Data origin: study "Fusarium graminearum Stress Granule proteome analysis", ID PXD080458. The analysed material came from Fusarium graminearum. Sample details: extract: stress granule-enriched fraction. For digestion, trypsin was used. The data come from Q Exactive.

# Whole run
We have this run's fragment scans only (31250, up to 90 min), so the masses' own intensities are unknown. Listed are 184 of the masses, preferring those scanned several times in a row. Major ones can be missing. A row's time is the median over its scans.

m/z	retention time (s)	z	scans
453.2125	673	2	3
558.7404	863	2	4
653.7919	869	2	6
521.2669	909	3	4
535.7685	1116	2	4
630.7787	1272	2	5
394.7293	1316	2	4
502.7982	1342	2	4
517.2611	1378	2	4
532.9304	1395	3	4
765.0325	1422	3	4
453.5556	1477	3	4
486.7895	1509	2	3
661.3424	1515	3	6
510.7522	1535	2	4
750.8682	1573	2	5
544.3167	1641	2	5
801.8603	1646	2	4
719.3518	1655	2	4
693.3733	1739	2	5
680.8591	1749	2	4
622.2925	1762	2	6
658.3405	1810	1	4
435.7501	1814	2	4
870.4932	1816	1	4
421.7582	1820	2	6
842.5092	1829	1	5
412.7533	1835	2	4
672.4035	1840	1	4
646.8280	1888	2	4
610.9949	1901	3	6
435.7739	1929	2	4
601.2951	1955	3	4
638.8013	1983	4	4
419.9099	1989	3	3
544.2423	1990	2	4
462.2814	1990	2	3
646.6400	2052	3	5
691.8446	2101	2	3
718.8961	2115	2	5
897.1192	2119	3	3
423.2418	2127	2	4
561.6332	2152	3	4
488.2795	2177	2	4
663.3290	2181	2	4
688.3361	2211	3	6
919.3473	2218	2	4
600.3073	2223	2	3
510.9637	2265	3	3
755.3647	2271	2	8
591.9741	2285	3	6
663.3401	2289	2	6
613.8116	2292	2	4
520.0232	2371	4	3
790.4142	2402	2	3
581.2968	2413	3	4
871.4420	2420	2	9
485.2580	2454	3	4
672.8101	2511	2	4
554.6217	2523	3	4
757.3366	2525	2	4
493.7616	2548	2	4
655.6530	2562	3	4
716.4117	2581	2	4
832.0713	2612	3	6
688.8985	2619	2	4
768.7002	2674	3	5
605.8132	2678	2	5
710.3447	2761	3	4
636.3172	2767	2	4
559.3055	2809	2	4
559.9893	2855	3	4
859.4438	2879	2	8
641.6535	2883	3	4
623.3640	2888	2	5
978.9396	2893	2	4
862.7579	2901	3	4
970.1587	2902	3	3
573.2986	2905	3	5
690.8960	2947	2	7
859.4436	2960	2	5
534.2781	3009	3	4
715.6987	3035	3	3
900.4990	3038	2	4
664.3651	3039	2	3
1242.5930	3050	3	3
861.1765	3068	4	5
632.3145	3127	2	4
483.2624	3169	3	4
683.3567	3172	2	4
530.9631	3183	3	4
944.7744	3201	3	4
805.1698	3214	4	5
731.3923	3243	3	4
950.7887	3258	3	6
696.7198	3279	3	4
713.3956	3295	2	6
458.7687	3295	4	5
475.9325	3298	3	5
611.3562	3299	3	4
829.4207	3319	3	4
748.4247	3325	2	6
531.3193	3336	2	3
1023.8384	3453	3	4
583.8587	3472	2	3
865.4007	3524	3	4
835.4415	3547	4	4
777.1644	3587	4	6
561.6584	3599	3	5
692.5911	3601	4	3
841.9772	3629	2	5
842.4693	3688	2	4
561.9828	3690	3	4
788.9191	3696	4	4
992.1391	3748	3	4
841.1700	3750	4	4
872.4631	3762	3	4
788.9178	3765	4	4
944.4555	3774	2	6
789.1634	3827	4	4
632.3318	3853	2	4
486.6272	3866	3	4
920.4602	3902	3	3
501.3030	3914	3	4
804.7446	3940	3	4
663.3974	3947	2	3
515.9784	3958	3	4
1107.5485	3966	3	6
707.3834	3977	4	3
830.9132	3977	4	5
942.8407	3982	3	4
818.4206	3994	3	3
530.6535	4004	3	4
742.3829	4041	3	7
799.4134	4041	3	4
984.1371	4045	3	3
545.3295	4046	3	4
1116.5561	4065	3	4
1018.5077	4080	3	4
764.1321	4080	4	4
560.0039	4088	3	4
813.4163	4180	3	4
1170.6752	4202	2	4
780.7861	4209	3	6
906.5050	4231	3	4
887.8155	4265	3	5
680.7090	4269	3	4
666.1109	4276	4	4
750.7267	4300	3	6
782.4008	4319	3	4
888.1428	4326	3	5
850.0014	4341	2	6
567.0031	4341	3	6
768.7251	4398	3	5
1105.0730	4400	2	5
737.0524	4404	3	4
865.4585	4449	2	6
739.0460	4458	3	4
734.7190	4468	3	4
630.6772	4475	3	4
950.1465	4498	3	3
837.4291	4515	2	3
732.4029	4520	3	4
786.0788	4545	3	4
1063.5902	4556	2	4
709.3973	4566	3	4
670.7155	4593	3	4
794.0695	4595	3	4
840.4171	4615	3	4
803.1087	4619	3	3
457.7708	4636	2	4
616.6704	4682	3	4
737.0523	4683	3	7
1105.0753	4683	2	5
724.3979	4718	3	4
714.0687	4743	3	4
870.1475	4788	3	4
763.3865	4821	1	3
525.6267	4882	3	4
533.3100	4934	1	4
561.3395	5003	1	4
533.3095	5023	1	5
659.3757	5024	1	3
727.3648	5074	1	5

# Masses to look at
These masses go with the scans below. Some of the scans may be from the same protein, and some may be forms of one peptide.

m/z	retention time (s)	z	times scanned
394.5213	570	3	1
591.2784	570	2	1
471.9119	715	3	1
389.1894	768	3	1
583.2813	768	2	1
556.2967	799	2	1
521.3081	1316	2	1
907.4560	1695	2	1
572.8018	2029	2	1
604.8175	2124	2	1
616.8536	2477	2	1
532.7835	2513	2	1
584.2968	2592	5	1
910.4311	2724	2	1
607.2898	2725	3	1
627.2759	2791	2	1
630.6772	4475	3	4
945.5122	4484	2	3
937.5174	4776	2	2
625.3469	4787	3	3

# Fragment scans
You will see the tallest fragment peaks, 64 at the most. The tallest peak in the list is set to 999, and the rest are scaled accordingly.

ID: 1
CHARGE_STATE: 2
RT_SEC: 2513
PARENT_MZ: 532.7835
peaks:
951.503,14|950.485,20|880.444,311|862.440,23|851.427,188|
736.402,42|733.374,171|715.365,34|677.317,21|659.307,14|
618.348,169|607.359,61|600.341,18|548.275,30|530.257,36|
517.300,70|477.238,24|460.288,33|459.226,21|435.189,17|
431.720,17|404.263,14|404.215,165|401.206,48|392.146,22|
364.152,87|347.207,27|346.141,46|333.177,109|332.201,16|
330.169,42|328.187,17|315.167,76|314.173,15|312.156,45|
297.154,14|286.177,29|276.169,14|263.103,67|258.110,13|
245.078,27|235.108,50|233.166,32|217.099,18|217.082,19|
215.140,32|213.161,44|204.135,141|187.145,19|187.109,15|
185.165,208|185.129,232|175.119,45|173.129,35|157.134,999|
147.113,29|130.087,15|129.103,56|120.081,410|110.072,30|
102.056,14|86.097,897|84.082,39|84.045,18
Ion assignments: 147.113 is y1, 204.135 is y2, 333.177 is y3, 404.215 is y4, 517.300 is y5, 618.348 is y6, 733.374 is y7, 880.444 is y8, 185.129 is b2, 332.201 is b3, 548.275 is b5, 129.103 is y1-H2O, 130.087 is y1-NH3, 187.109 is y2-NH3, 315.167 is y3-H2O, 600.341 is y6-H2O, 715.365 is y7-H2O, 862.440 is y8-H2O, 431.720 is y8-H2O++, 530.257 is b5-H2O, 157.134 is a2, 187.145 is int TL-CO, 215.140 is int TL, 217.082 is int DT, 235.108 is int FD-CO, 258.110 is int AEG, 263.103 is int FD, 286.177 is int TLA, 312.156 is int DTL-H2O, 314.173 is int LAE, 330.169 is int DTL, 346.141 is int FDT-H2O, 364.152 is int FDT, 401.206 is int DTLA, 477.238 is int IFDT, 84.045 is Imm-E-H2O, 84.082 is Imm-K-NH3, 86.097 is Imm-L/I, 102.056 is Imm-E, 120.081 is Imm-F
Top hit: AIFDTLAEGK
Estimated probability: 0.99

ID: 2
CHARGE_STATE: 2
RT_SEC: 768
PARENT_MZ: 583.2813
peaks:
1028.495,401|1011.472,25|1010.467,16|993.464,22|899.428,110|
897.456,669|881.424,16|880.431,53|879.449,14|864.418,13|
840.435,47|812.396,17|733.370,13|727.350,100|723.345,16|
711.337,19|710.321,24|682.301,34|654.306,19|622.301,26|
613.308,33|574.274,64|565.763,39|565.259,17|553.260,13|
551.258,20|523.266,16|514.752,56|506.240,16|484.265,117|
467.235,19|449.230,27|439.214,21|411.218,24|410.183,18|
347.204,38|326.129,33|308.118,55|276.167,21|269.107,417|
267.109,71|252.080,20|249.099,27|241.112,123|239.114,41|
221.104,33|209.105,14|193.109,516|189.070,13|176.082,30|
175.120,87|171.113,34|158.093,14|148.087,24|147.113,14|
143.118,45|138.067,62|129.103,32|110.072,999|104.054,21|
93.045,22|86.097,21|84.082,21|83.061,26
Ion assignments: 175.120 is y1, 276.167 is y2, 347.204 is y3, 484.265 is y4, 613.308 is y5, 727.350 is y6, 840.435 is y7, 897.456 is y8, 449.230 is y8++, 1028.495 is y9, 514.752 is y9++, 269.107 is b2, 326.129 is b3, 439.214 is b4, 553.260 is b5, 682.301 is b6, 410.183 is b7++, 158.093 is y1-NH3, 467.235 is y4-NH3, 710.321 is y6-NH3, 879.449 is y8-H2O, 880.431 is y8-NH3, 1011.472 is y9-NH3, 506.240 is y9-NH3++, 308.118 is b3-H2O, 241.112 is a2, 411.218 is a4, 654.306 is a6, 574.274 is prec-H2O++, 143.118 is int GL-CO, 171.113 is int GL, 189.070 is int MG, 209.105 is int HA, 239.114 is int EH-CO, 249.099 is int EH-H2O, 267.109 is int EH, 86.097 is Imm-L/I, 104.054 is Imm-M, 110.072 is Imm-H
Top hit: HMGLNEHATR
Estimated probability: 0.99

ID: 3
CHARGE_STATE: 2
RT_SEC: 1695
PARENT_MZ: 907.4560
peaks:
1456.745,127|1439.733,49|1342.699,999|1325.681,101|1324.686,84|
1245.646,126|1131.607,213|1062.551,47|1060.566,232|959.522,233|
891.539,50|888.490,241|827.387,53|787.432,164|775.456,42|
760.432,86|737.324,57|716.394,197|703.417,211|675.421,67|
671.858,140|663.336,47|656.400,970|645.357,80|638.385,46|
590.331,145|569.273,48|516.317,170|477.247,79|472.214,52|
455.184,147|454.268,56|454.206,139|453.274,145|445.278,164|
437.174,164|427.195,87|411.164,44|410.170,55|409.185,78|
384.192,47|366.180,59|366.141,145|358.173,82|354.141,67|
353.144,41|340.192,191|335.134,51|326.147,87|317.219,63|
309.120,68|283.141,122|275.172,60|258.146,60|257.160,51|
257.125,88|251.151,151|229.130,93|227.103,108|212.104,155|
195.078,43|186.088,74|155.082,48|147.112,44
Ion assignments: 147.112 is y1, 275.172 is y2, 445.278 is y4, 516.317 is y5, 645.357 is y6, 716.394 is y7, 787.432 is y8, 888.490 is y9, 959.522 is y10, 1060.566 is y11, 1131.607 is y12, 1245.646 is y13, 1342.699 is y14, 671.858 is y14++, 1456.745 is y15, 186.088 is b3, 257.125 is b4, 358.173 is b5, 472.214 is b6, 569.273 is b7, 257.160 is y2-H2O, 258.146 is y2-NH3, 1324.686 is y14-H2O, 1325.681 is y14-NH3, 663.336 is y14-NH3++, 1439.733 is y15-NH3, 454.206 is b6-H2O, 455.184 is b6-NH3, 737.324 is b9-NH3, 229.130 is a4, 212.104 is int NP, 283.141 is int PNA, 326.147 is int NPN, 384.192 is int ATNP, 427.195 is int TNPN
Top hit: GAGATNPNATATAAEAGLQK
Estimated probability: 0.99

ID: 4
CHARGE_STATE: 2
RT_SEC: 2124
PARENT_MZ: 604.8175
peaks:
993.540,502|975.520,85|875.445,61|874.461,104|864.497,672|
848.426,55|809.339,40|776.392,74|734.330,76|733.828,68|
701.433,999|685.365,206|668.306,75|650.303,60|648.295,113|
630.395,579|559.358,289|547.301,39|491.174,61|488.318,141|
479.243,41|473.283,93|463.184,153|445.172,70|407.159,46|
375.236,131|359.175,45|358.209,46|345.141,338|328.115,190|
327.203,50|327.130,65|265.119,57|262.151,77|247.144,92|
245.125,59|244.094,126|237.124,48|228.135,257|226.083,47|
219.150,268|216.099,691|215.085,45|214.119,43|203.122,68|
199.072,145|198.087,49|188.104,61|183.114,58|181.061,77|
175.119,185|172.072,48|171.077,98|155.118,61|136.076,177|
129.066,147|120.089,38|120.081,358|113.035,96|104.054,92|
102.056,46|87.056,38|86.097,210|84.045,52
Ion assignments: 175.119 is y1, 262.151 is y2, 375.236 is y3, 488.318 is y4, 559.358 is y5, 630.395 is y6, 701.433 is y7, 864.497 is y8, 993.540 is y9, 216.099 is b2, 345.141 is b3, 245.125 is y2-NH3, 358.209 is y3-NH3, 975.520 is y9-H2O, 198.087 is b2-H2O, 199.072 is b2-NH3, 327.130 is b3-H2O, 328.115 is b3-NH3, 491.174 is b4-NH3, 188.104 is a2, 214.119 is int AAA, 226.083 is int NE-H2O, 244.094 is int NE, 327.203 is int AAAI, 407.159 is int NEY, 84.045 is Imm-E-H2O, 86.097 is Imm-L/I, 87.056 is Imm-N, 102.056 is Imm-E, 136.076 is Imm-Y
Top hit: TNEYAAAIISR
Estimated probability: 0.99

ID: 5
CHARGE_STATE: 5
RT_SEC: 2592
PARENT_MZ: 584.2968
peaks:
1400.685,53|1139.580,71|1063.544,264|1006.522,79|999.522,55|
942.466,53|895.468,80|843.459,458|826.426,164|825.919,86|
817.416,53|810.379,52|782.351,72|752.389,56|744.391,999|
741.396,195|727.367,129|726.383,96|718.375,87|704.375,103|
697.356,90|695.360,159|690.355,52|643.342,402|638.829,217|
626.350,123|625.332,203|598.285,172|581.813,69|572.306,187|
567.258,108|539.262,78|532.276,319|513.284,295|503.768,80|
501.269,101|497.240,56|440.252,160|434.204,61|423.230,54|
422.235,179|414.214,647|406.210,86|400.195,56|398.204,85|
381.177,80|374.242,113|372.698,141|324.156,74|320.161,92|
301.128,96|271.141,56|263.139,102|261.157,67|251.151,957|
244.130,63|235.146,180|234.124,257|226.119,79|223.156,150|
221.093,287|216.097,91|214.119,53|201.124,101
Ion assignments: none
Top hit: unassigned

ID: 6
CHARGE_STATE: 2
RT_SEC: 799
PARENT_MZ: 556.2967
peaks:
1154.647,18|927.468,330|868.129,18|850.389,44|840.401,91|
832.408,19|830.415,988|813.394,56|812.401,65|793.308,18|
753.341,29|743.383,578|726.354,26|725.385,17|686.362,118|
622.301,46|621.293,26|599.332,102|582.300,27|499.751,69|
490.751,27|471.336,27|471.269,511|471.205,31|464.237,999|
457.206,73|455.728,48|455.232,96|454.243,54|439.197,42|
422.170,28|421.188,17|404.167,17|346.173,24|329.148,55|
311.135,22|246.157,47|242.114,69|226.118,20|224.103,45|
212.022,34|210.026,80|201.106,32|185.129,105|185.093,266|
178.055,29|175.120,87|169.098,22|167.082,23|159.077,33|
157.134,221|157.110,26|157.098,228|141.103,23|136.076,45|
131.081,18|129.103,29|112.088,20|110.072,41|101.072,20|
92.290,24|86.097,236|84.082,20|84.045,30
Ion assignments: 175.120 is y1, 246.157 is y2, 471.269 is y4, 599.332 is y5, 686.362 is y6, 743.383 is y7, 830.415 is y8, 927.468 is y9, 464.237 is y9++, 499.751 is y10++, 185.129 is b2, 157.110 is y1-H2O, 454.243 is y4-NH3, 582.300 is y5-NH3, 726.354 is y7-NH3, 812.401 is y8-H2O, 813.394 is y8-NH3, 455.232 is y9-H2O++, 455.728 is y9-NH3++, 490.751 is y10-H2O++, 157.134 is a2, 141.103 is int AP-CO, 157.098 is int PS-CO, 167.082 is int PS-H2O, 169.098 is int AP, 185.093 is int PS, 224.103 is int PSG-H2O, 226.118 is int QP, 242.114 is int PSG, 329.148 is int PSGS, 457.206 is int PSGSQ, 84.045 is Imm-Q-NH3, 86.097 is Imm-L/I, 101.072 is Imm-Q, 112.088 is Imm-R-NH3
Top hit: LAPSGSQPQAR
Estimated probability: 0.99

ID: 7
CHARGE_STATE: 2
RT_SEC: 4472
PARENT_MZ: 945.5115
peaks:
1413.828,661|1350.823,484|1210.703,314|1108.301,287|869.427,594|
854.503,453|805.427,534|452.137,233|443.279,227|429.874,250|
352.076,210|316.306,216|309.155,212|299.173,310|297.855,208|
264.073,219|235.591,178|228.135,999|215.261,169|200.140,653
Ion assignments: 869.427 is y7, 228.135 is b2, 299.173 is b3, 805.427 is y7-CH4SO, 200.140 is a2
Top hit: NLANPTALLLSSIM(ox)M(ox)LR
Estimated probability: 0.60
Other possibilities: something unlisted - 0.40

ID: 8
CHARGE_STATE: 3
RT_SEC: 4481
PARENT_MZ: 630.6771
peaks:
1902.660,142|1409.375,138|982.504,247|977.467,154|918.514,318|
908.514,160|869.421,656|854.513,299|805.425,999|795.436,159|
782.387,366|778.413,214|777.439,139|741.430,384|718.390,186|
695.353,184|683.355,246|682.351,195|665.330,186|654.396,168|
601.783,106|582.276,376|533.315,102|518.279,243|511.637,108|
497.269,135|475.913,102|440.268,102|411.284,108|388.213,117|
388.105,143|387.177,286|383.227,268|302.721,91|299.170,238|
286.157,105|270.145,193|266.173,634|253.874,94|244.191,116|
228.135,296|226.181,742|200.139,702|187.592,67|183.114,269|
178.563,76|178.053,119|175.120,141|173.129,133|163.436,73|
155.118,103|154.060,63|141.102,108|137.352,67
Ion assignments: 175.120 is y1, 582.276 is y4, 695.353 is y5, 782.387 is y6, 869.421 is y7, 982.504 is y8, 228.135 is b2, 299.170 is b3, 682.351 is b7, 795.436 is b8, 908.514 is b9, 518.279 is y4-CH4SO, 718.390 is y6-CH4SO, 805.425 is y7-CH4SO, 665.330 is b7-NH3, 777.439 is b8-H2O, 778.413 is b8-NH3, 200.139 is a2, 270.145 is int PTA, 383.227 is int PTAL
Top hit: NLANPTALLLSSIM(ox)M(ox)LR
Estimated probability: 0.99

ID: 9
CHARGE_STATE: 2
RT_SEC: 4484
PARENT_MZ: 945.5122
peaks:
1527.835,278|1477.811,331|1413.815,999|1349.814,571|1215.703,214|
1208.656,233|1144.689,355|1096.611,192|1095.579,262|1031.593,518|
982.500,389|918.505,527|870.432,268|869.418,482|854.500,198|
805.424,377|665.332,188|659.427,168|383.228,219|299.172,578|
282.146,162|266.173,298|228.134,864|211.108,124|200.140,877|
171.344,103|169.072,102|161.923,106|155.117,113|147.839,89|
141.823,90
The same neutral mass as scan 8, at another charge and at about the same time. Shared peaks include that scan's b2, b3, y7 and y8.
Ion assignments: 869.418 is y7, 982.500 is y8, 1095.579 is y9, 1208.656 is y10, 1477.811 is y13, 228.134 is b2, 299.172 is b3, 805.424 is y7-CH4SO, 918.505 is y8-CH4SO, 1031.593 is y9-CH4SO, 1215.703 is y11-CH4SO, 1413.815 is y13-CH4SO, 211.108 is b2-NH3, 282.146 is b3-NH3, 665.332 is b7-NH3, 200.140 is a2, 383.228 is int PTAL
Top hit: NLANPTALLLSSIM(ox)M(ox)LR
Estimated probability: 0.90

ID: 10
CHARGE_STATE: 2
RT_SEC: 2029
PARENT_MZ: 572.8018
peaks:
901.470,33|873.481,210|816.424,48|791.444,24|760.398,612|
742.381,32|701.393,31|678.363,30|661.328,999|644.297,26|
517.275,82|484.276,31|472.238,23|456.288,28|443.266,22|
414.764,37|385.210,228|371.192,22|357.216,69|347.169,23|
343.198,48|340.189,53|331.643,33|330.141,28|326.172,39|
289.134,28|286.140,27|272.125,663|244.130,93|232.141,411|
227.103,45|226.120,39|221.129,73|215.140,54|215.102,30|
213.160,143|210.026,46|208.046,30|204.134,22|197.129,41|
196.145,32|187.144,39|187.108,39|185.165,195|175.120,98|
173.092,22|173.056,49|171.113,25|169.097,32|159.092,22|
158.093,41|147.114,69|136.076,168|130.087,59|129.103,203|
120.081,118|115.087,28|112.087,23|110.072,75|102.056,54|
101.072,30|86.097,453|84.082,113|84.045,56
Ion assignments: 175.120 is y1, 232.141 is y2, 347.169 is y3, 517.275 is y5, 661.328 is y7, 760.398 is y8, 873.481 is y9, 173.056 is b2, 272.125 is b3, 385.210 is b4, 484.276 is b5, 158.093 is y1-NH3, 330.141 is y3-NH3, 644.297 is y7-NH3, 742.381 is y8-H2O, 244.130 is a3, 357.216 is a4, 169.097 is int VS-H2O, 171.113 is int GL, 185.165 is int VL-CO, 187.108 is int VS, 213.160 is int VL, 215.102 is int DV, 286.140 is int GLD, 86.097 is Imm-L/I, 112.087 is Imm-R-NH3
Top hit: GDVLVSGGLDGR
Estimated probability: 0.99

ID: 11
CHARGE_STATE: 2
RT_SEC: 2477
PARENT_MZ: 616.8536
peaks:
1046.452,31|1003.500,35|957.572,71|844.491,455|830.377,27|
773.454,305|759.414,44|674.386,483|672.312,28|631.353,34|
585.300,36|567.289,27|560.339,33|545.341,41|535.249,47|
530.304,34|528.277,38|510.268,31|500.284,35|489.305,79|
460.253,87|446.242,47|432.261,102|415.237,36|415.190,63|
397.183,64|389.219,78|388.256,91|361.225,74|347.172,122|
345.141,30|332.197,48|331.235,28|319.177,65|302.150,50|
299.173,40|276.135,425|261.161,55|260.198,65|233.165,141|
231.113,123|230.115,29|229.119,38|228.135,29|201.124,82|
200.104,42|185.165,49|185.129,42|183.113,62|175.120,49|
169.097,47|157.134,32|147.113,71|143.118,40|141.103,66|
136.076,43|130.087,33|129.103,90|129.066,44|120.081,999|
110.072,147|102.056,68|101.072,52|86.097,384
Ion assignments: 147.113 is y1, 260.198 is y2, 331.235 is y3, 388.256 is y4, 489.305 is y5, 560.339 is y6, 674.386 is y8, 773.454 is y9, 844.491 is y10, 957.572 is y11, 129.066 is b2, 276.135 is b3, 389.219 is b4, 460.253 is b5, 129.103 is y1-H2O, 130.087 is y1-NH3, 101.072 is a2, 361.225 is a4, 432.261 is a5, 157.134 is int IA-CO, 185.129 is int IA, 228.135 is int AVG, 230.115 is int GAT, 233.165 is int FI-CO, 261.161 is int FI, 332.197 is int AFI, 86.097 is Imm-L/I, 120.081 is Imm-F
Top hit: GAFIAVGGATGAIK
Estimated probability: 0.99

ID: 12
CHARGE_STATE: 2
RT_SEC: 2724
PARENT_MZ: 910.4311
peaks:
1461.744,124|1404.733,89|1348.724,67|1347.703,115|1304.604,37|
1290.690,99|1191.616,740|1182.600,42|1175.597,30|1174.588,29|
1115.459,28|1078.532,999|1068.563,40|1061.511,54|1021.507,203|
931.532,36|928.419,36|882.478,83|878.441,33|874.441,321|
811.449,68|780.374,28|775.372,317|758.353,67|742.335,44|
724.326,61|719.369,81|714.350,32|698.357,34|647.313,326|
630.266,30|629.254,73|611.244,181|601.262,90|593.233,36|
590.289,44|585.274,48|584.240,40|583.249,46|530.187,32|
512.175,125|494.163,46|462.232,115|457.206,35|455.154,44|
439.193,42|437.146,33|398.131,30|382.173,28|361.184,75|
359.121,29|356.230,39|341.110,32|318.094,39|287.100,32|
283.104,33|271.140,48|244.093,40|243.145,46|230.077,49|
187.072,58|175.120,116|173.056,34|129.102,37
Ion assignments: 175.120 is y1, 361.184 is y3, 462.232 is y4, 590.289 is y5, 647.313 is y6, 775.372 is y7, 874.441 is y8, 1021.507 is y9, 1078.532 is y10, 1191.616 is y11, 1290.690 is y12, 1347.703 is y13, 1404.733 is y14, 1461.744 is y15, 173.056 is b2, 230.077 is b3, 359.121 is b4, 530.187 is b7, 629.254 is b8, 742.335 is b9, 1061.511 is y10-NH3, 1174.588 is y11-NH3, 341.110 is b4-H2O, 398.131 is b5-H2O, 455.154 is b6-H2O, 512.175 is b7-H2O, 611.244 is b8-H2O, 724.326 is b9-H2O, 928.419 is b11-H2O, 601.262 is a8, 187.072 is int GE, 244.093 is int GEG, 271.140 is int GGGV, 1175.597 is y11-NH3 isotope
Top hit: GDGEGGGVLGFVQGQTGER
Estimated probability: 0.99

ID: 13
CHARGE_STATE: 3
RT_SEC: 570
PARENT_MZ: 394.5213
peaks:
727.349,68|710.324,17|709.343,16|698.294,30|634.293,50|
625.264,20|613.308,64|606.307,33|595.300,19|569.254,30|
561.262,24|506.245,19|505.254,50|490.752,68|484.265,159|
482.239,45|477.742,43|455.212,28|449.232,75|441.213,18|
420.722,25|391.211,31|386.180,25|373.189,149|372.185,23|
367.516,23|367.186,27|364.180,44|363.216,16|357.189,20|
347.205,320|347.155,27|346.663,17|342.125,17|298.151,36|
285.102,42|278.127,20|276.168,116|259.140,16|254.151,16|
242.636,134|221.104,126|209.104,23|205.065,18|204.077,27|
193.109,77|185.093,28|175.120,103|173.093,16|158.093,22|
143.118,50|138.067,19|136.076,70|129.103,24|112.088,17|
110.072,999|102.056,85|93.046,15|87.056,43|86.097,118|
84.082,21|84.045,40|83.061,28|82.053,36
Against scan 2, the neutral mass is about 15.99 Da heavier. The peaks in common include scan 2's y1, y2, y3, y4, y5, y6 and y8++. Moved by the same mass: scan 2's b2 to 285.102, b3 to 342.125, b4 to 455.212, b5 to 569.254, b6 to 698.294.
Ion assignments: 175.120 is y1, 276.168 is y2, 347.205 is y3, 484.265 is y4, 242.636 is y4++, 613.308 is y5, 727.349 is y6, 364.180 is y6++, 420.722 is y7++, 449.232 is y8++, 285.102 is b2, 342.125 is b3, 455.212 is b4, 569.254 is b5, 698.294 is b6, 158.093 is y1-NH3, 259.140 is y2-NH3, 595.300 is y5-H2O, 298.151 is y5-H2O++, 709.343 is y6-H2O, 710.324 is y6-NH3, 221.104 is b2-CH4SO, 278.127 is b3-CH4SO, 391.211 is b4-CH4SO, 505.254 is b5-CH4SO, 634.293 is b6-CH4SO, 373.189 is prec-CH4SO+++, 173.093 is int AT, 205.065 is int M(ox)G, 209.104 is int HA, 84.045 is Imm-E-H2O, 86.097 is Imm-L/I, 87.056 is Imm-N, 102.056 is Imm-E, 110.072 is Imm-H, 112.088 is Imm-R-NH3
Top hit: HM(ox)GLNEHATR
Estimated probability: 0.99

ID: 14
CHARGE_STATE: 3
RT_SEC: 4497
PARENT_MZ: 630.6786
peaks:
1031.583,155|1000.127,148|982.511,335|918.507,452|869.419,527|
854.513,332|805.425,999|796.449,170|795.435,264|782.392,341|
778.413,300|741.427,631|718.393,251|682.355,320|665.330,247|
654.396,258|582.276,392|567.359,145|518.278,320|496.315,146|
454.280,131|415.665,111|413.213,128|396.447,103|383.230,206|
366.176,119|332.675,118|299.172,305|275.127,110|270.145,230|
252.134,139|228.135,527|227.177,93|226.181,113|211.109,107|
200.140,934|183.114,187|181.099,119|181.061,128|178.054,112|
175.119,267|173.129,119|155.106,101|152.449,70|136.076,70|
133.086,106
Same neutral mass as scan 9, in a different charge state and at about the same time. Recurring here: that scan's b2, b3, y7 and y8.
Ion assignments: 175.119 is y1, 582.276 is y4, 782.392 is y6, 869.419 is y7, 982.511 is y8, 228.135 is b2, 299.172 is b3, 413.213 is b4, 682.355 is b7, 795.435 is b8, 518.278 is y4-CH4SO, 718.393 is y6-CH4SO, 805.425 is y7-CH4SO, 918.507 is y8-CH4SO, 211.109 is b2-NH3, 665.330 is b7-NH3, 778.413 is b8-NH3, 200.140 is a2, 227.177 is int LL, 252.134 is int PTA-H2O, 270.145 is int PTA, 383.230 is int PTAL, 496.315 is int PTALL
Top hit: NLANPTALLLSSIM(ox)M(ox)LR
Estimated probability: 0.99

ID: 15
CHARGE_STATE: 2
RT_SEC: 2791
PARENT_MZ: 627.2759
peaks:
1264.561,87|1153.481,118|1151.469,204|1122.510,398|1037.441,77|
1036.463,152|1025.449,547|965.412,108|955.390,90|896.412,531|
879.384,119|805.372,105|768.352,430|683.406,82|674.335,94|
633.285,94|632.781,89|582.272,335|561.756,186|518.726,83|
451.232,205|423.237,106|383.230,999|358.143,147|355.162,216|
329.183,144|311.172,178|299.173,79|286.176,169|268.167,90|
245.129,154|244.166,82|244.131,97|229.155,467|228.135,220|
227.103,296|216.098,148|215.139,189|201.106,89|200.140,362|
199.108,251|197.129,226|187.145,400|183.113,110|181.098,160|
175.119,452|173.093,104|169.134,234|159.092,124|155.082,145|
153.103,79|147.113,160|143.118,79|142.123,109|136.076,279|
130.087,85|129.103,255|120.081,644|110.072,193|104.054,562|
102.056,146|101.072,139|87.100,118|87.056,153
Ion assignments: 175.119 is y1, 451.232 is y3, 582.272 is y4, 768.352 is y5, 896.412 is y6, 1025.449 is y7, 1122.510 is y8, 561.756 is y8++, 358.143 is b3, 879.384 is y6-NH3, 201.106 is a2, 355.162 is int PEQ, 101.072 is Imm-Q, 102.056 is Imm-E, 104.054 is Imm-M, 120.081 is Imm-F, 159.092 is Imm-W
Top hit: MPEQWMFER
Estimated probability: 0.99

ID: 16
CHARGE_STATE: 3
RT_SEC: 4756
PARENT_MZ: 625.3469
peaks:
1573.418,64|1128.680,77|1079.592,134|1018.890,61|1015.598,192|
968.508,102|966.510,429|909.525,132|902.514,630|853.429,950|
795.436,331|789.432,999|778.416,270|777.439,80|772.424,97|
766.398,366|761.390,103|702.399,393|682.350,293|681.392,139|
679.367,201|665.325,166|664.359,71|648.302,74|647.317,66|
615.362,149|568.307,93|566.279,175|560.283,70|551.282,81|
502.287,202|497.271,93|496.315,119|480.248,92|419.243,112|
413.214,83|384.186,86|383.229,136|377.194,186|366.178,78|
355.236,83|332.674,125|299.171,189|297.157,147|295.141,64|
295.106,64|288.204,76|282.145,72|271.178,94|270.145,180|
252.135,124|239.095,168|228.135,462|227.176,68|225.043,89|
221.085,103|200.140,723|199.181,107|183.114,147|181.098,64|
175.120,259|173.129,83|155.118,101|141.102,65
Compared with scan 8, the neutral mass is about 15.99 Da lighter. The peaks in common include that scan's b2, b3, b7, b8 and y1. Shifted by that mass: that scan's y4 to 566.279, y5 to 679.367, y6 to 766.398, y7 to 853.429, y8 to 966.510.
Ion assignments: 175.120 is y1, 288.204 is y2, 419.243 is y3, 566.279 is y4, 679.367 is y5, 766.398 is y6, 853.429 is y7, 966.510 is y8, 1079.592 is y9, 228.135 is b2, 299.171 is b3, 413.214 is b4, 682.350 is b7, 795.436 is b8, 615.362 is y5-CH4SO, 702.399 is y6-CH4SO, 789.432 is y7-CH4SO, 902.514 is y8-CH4SO, 1015.598 is y9-CH4SO, 1128.680 is y10-CH4SO, 282.145 is b3-NH3, 665.325 is b7-NH3, 778.416 is b8-NH3, 200.140 is a2, 271.178 is a3, 199.181 is int LL-CO, 227.176 is int LL, 252.135 is int PTA-H2O, 270.145 is int PTA, 383.229 is int PTAL, 384.186 is int ANPT, 496.315 is int PTALL
Top hit: NLANPTALLLSSIM(ox)MLR
Estimated probability: 0.90
Other possibilities: NLANPTALLLSSIMM(ox)LR - 0.05
The doubt is over which residue is modified.

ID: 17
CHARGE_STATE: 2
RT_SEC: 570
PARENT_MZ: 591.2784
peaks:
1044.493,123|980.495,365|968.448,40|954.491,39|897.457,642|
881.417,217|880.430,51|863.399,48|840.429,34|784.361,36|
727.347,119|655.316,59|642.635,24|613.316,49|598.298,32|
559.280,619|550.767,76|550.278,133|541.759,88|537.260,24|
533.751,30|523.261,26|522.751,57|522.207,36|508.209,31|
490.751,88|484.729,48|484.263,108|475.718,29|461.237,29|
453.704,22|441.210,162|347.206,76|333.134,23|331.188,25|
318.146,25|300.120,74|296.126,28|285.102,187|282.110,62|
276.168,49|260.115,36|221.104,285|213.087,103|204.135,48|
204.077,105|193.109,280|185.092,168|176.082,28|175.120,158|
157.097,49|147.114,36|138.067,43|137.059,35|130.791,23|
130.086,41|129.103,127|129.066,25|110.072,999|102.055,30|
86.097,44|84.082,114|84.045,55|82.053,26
The same neutral mass as scan 13, at another charge and at about the same time. Recurring here: that scan's b2, y1, y2, y3, y4, y5 and y6.
Ion assignments: 175.120 is y1, 276.168 is y2, 347.206 is y3, 484.263 is y4, 613.316 is y5, 727.347 is y6, 840.429 is y7, 897.457 is y8, 1044.493 is y9, 522.751 is y9++, 285.102 is b2, 453.704 is b8++, 880.430 is y8-NH3, 980.495 is y9-CH4SO, 490.751 is y9-CH4SO++, 221.104 is b2-CH4SO, 559.280 is prec-CH4SO++, 84.045 is Imm-E-H2O, 86.097 is Imm-L/I, 102.055 is Imm-E, 110.072 is Imm-H
Top hit: HM(ox)GLNEHATR
Estimated probability: 0.99

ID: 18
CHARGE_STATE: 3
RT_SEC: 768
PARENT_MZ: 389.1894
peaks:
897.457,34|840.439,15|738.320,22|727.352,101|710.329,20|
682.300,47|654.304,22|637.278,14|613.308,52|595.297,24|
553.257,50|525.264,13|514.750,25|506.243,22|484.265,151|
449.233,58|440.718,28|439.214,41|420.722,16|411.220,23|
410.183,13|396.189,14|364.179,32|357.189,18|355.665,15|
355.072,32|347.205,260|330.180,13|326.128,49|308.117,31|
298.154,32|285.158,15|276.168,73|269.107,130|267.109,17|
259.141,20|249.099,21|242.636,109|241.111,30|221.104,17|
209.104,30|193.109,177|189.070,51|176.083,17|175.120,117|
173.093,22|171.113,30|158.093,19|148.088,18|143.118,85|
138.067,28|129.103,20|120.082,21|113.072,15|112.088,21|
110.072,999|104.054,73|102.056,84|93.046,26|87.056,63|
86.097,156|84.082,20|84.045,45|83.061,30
The same neutral mass as scan 2, in a different charge state and at about the same time. Recurring here: that scan's y3, y4, y5, y6, y7, y8, y8++ and y9++.
Ion assignments: 175.120 is y1, 276.168 is y2, 347.205 is y3, 484.265 is y4, 242.636 is y4++, 613.308 is y5, 727.352 is y6, 364.179 is y6++, 840.439 is y7, 420.722 is y7++, 897.457 is y8, 449.233 is y8++, 514.750 is y9++, 269.107 is b2, 326.128 is b3, 439.214 is b4, 553.257 is b5, 682.300 is b6, 410.183 is b7++, 158.093 is y1-NH3, 259.141 is y2-NH3, 330.180 is y3-NH3, 595.297 is y5-H2O, 298.154 is y5-H2O++, 710.329 is y6-NH3, 355.665 is y6-NH3++, 440.718 is y8-NH3++, 506.243 is y9-NH3++, 308.117 is b3-H2O, 241.111 is a2, 411.220 is a4, 525.264 is a5, 654.304 is a6, 143.118 is int GL-CO, 171.113 is int GL, 173.093 is int AT, 189.070 is int MG, 209.104 is int HA, 249.099 is int EH-H2O, 267.109 is int EH, 285.158 is int GLN, 84.045 is Imm-E-H2O, 86.097 is Imm-L/I, 87.056 is Imm-N, 102.056 is Imm-E, 104.054 is Imm-M, 110.072 is Imm-H, 112.088 is Imm-R-NH3
Top hit: HMGLNEHATR
Estimated probability: 0.99

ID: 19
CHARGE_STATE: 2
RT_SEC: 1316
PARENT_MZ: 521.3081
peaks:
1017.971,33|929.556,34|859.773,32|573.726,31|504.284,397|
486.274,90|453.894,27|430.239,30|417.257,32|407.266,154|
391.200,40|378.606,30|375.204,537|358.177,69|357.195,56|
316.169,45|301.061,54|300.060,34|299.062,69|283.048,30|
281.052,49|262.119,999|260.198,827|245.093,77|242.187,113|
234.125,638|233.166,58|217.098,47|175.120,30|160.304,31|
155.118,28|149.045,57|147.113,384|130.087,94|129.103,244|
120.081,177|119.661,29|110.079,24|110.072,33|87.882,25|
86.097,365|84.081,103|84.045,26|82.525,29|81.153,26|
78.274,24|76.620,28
Ion assignments: none
Top hit: unknown

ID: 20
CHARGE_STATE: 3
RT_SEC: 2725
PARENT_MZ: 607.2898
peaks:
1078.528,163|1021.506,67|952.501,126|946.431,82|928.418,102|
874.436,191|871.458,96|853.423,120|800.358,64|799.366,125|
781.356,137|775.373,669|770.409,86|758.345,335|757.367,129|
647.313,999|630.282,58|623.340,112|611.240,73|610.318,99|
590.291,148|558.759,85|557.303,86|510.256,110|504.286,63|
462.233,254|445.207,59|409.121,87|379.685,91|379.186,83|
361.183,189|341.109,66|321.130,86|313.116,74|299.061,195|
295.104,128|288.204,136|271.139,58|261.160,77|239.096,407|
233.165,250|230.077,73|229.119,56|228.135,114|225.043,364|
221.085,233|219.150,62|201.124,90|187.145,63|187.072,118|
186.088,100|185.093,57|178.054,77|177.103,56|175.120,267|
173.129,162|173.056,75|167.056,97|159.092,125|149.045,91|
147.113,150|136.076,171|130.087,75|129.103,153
The same neutral mass as scan 12, in a different charge state and at about the same time. Recurring here: scan 12's y3, y4, y5, y6, y7, y8, y9 and y10.
Ion assignments: 175.120 is y1, 361.183 is y3, 462.233 is y4, 590.291 is y5, 647.313 is y6, 775.373 is y7, 874.436 is y8, 1021.506 is y9, 1078.528 is y10, 173.056 is b2, 230.077 is b3, 799.366 is b10, 946.431 is b11, 445.207 is y4-NH3, 630.282 is y6-NH3, 757.367 is y7-H2O, 758.345 is y7-NH3, 379.186 is y7-H2O++, 341.109 is b4-H2O, 611.240 is b8-H2O, 781.356 is b10-H2O, 928.418 is b11-H2O, 186.088 is int QG, 187.072 is int GE, 228.135 is int VQ, 271.139 is int GGGV
Top hit: GDGEGGGVLGFVQGQTGER
Estimated probability: 0.99

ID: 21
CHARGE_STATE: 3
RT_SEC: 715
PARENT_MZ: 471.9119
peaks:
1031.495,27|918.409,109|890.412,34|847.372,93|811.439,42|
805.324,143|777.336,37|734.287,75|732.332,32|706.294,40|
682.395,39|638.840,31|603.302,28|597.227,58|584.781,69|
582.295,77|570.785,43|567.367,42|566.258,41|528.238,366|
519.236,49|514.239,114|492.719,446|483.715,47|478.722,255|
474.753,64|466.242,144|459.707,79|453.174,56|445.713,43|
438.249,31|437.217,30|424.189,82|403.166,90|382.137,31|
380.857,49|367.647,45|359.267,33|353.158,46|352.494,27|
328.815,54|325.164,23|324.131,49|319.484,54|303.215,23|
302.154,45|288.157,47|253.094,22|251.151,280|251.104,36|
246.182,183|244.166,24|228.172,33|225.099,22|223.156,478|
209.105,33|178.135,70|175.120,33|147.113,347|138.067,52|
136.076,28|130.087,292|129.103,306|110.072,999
Ion assignments: 147.113 is y1, 246.182 is y2, 359.267 is y3, 567.367 is y5, 682.395 is y6, 811.439 is y7, 474.753 is y8++, 582.295 is y11++, 638.840 is y12++, 251.151 is b2, 466.242 is b5, 603.302 is b6, 302.154 is b6++, 847.372 is b8, 424.189 is b8++, 492.719 is b9++, 528.238 is b10++, 584.781 is b11++, 129.103 is y1-H2O, 130.087 is y1-NH3, 228.172 is y2-H2O, 483.715 is b9-H2O++, 519.236 is b10-H2O++, 223.156 is a2, 438.249 is a5, 209.105 is int AH, 225.099 is int DH-CO, 253.094 is int DH, 324.131 is int DHA, 353.158 is int SGAH, 382.137 is int HED, 437.217 is int DHAI, 453.174 is int AHED, 110.072 is Imm-H
Top hit: HISGAHEDHAIVK
Estimated probability: 0.99

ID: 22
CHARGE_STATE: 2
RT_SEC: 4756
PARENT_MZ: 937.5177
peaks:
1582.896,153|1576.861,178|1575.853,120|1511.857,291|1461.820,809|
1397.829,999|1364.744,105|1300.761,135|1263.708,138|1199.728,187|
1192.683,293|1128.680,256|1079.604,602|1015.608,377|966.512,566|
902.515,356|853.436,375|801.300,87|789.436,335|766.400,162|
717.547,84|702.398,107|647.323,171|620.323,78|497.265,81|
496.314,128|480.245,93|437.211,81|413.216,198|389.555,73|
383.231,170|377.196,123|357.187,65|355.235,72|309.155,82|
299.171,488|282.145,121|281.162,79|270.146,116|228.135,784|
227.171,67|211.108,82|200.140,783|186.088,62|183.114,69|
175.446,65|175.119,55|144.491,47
The same neutral mass as scan 16, in a different charge state and at about the same time. Shared peaks include that scan's b2, b3, b4, y1, y6, y7, y8 and y9.
Ion assignments: 175.119 is y1, 766.400 is y6, 853.436 is y7, 966.512 is y8, 1079.604 is y9, 1192.683 is y10, 1263.708 is y11, 1461.820 is y13, 1575.853 is y14, 228.135 is b2, 299.171 is b3, 413.216 is b4, 702.398 is y6-CH4SO, 902.515 is y8-CH4SO, 1128.680 is y10-CH4SO, 1199.728 is y11-CH4SO, 1300.761 is y12-CH4SO, 1397.829 is y13-CH4SO, 1511.857 is y14-CH4SO, 1582.896 is y15-CH4SO, 211.108 is b2-NH3, 281.162 is b3-H2O, 282.145 is b3-NH3, 200.140 is a2, 186.088 is int AN, 270.146 is int PTA, 383.231 is int PTAL, 496.314 is int PTALL, 1576.861 is y14 isotope
Top hit: NLANPTALLLSSIM(ox)MLR
Estimated probability: 0.50
Other possibilities: NLANPTALLLSSIMM(ox)LR - 0.50
The doubt is over which residue is modified.

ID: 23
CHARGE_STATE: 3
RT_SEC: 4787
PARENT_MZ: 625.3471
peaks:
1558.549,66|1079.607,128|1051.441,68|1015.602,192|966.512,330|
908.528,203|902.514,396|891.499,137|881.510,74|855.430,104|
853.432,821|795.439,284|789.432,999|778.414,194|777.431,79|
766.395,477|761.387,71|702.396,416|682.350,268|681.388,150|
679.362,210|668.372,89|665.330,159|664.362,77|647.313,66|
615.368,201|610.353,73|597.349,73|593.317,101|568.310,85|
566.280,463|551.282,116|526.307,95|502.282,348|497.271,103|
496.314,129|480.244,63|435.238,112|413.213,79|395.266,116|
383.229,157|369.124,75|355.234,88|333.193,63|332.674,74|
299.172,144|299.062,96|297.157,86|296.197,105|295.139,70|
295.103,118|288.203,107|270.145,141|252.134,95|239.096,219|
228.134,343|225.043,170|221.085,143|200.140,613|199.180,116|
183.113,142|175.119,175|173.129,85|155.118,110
Same precursor as scan 16. A modification may sit on another residue here, which would move the fragments between the two sites. Shared peaks include scan 16's y1, y2, y4, y5, y6, y7, y8 and y9.
Ion assignments: 175.119 is y1, 288.203 is y2, 435.238 is y3, 566.280 is y4, 679.362 is y5, 766.395 is y6, 853.432 is y7, 966.512 is y8, 1079.607 is y9, 228.134 is b2, 299.172 is b3, 413.213 is b4, 682.350 is b7, 795.439 is b8, 908.528 is b9, 502.282 is y4-CH4SO, 615.368 is y5-CH4SO, 702.396 is y6-CH4SO, 789.432 is y7-CH4SO, 902.514 is y8-CH4SO, 1015.602 is y9-CH4SO, 665.330 is b7-NH3, 777.431 is b8-H2O, 778.414 is b8-NH3, 891.499 is b9-NH3, 200.140 is a2, 252.134 is int PTA-H2O, 270.145 is int PTA, 383.229 is int PTAL, 496.314 is int PTALL
Top hit: NLANPTALLLSSIMM(ox)LR
Estimated probability: 0.95

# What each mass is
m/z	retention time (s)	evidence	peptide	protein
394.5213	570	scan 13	HM(ox)GLNEHATR	Isocitrate dehydrogenase [NAD] subunit 2, mitochondrial (A0A2H3FRB4)
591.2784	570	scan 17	HM(ox)GLNEHATR	Isocitrate dehydrogenase [NAD] subunit 2, mitochondrial (A0A2H3FRB4)
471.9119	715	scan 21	HISGAHEDHAIVK	Anaphase-promoting complex subunit 4 WD40 domain-containing protein (A0A2H3G3A5)
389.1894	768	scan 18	HMGLNEHATR	Isocitrate dehydrogenase [NAD] subunit 2, mitochondrial (A0A2H3FRB4)
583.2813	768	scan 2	HMGLNEHATR	Isocitrate dehydrogenase [NAD] subunit 2, mitochondrial (A0A2H3FRB4)
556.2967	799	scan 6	LAPSGSQPQAR	Anaphase-promoting complex subunit 4 WD40 domain-containing protein (A0A2H3G3A5)
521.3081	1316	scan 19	unassigned	-
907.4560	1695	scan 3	GAGATNPNATATAAEAGLQK	Anaphase-promoting complex subunit 4 WD40 domain-containing protein (A0A2H3G3A5)
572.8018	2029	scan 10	GDVLVSGGLDGR	Anaphase-promoting complex subunit 4 WD40 domain-containing protein (A0A2H3G3A5)
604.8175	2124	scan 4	TNEYAAAIISR	Isocitrate dehydrogenase [NAD] subunit 2, mitochondrial (A0A2H3FRB4)
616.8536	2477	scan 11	GAFIAVGGATGAIK	Anaphase-promoting complex subunit 4 WD40 domain-containing protein (A0A2H3G3A5)
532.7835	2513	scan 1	AIFDTLAEGK	Isocitrate dehydrogenase [NAD] subunit 2, mitochondrial (A0A2H3FRB4)
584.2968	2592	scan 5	unassigned	-
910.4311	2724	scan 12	GDGEGGGVLGFVQGQTGER	Anaphase-promoting complex subunit 4 WD40 domain-containing protein (A0A2H3G3A5)
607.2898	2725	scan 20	GDGEGGGVLGFVQGQTGER	Anaphase-promoting complex subunit 4 WD40 domain-containing protein (A0A2H3G3A5)
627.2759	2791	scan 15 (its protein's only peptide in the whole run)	MPEQWMFER	ERG3A (rests on one peptide)
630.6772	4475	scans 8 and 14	NLANPTALLLSSIM(ox)M(ox)LR	Isocitrate dehydrogenase [NAD] subunit 2, mitochondrial (A0A2H3FRB4)
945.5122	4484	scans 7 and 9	NLANPTALLLSSIM(ox)M(ox)LR	Isocitrate dehydrogenase [NAD] subunit 2, mitochondrial (A0A2H3FRB4)
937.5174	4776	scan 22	NLANPTALLLSSIM(ox)MLR (site uncertain)	Isocitrate dehydrogenase [NAD] subunit 2, mitochondrial (A0A2H3FRB4)
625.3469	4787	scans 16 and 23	NLANPTALLLSSIMM(ox)LR	Isocitrate dehydrogenase [NAD] subunit 2, mitochondrial (A0A2H3FRB4)

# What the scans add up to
- Scans 1, 2, 4, 8, 9, 13, 14, 16, 17, 18, 22 and 23: 4 peptides of Isocitrate dehydrogenase [NAD] subunit 2, mitochondrial (FUG_LOCUS187906, A0A2H3FRB4, Gibberella zeae). These scans cover residues 319-345, 349-358 and 370-380 of its 381 residues. Scan 7 may belong here too.
- Scans 3, 6, 10, 11, 12, 20 and 21: 6 peptides of Anaphase-promoting complex subunit 4 WD40 domain-containing protein (FUG_LOCUS187945, A0A2H3G3A5, Gibberella zeae). These scans cover residues 147-158, 304-317, 324-334, 404-416, 442-461 and 468-486 of its 501 residues.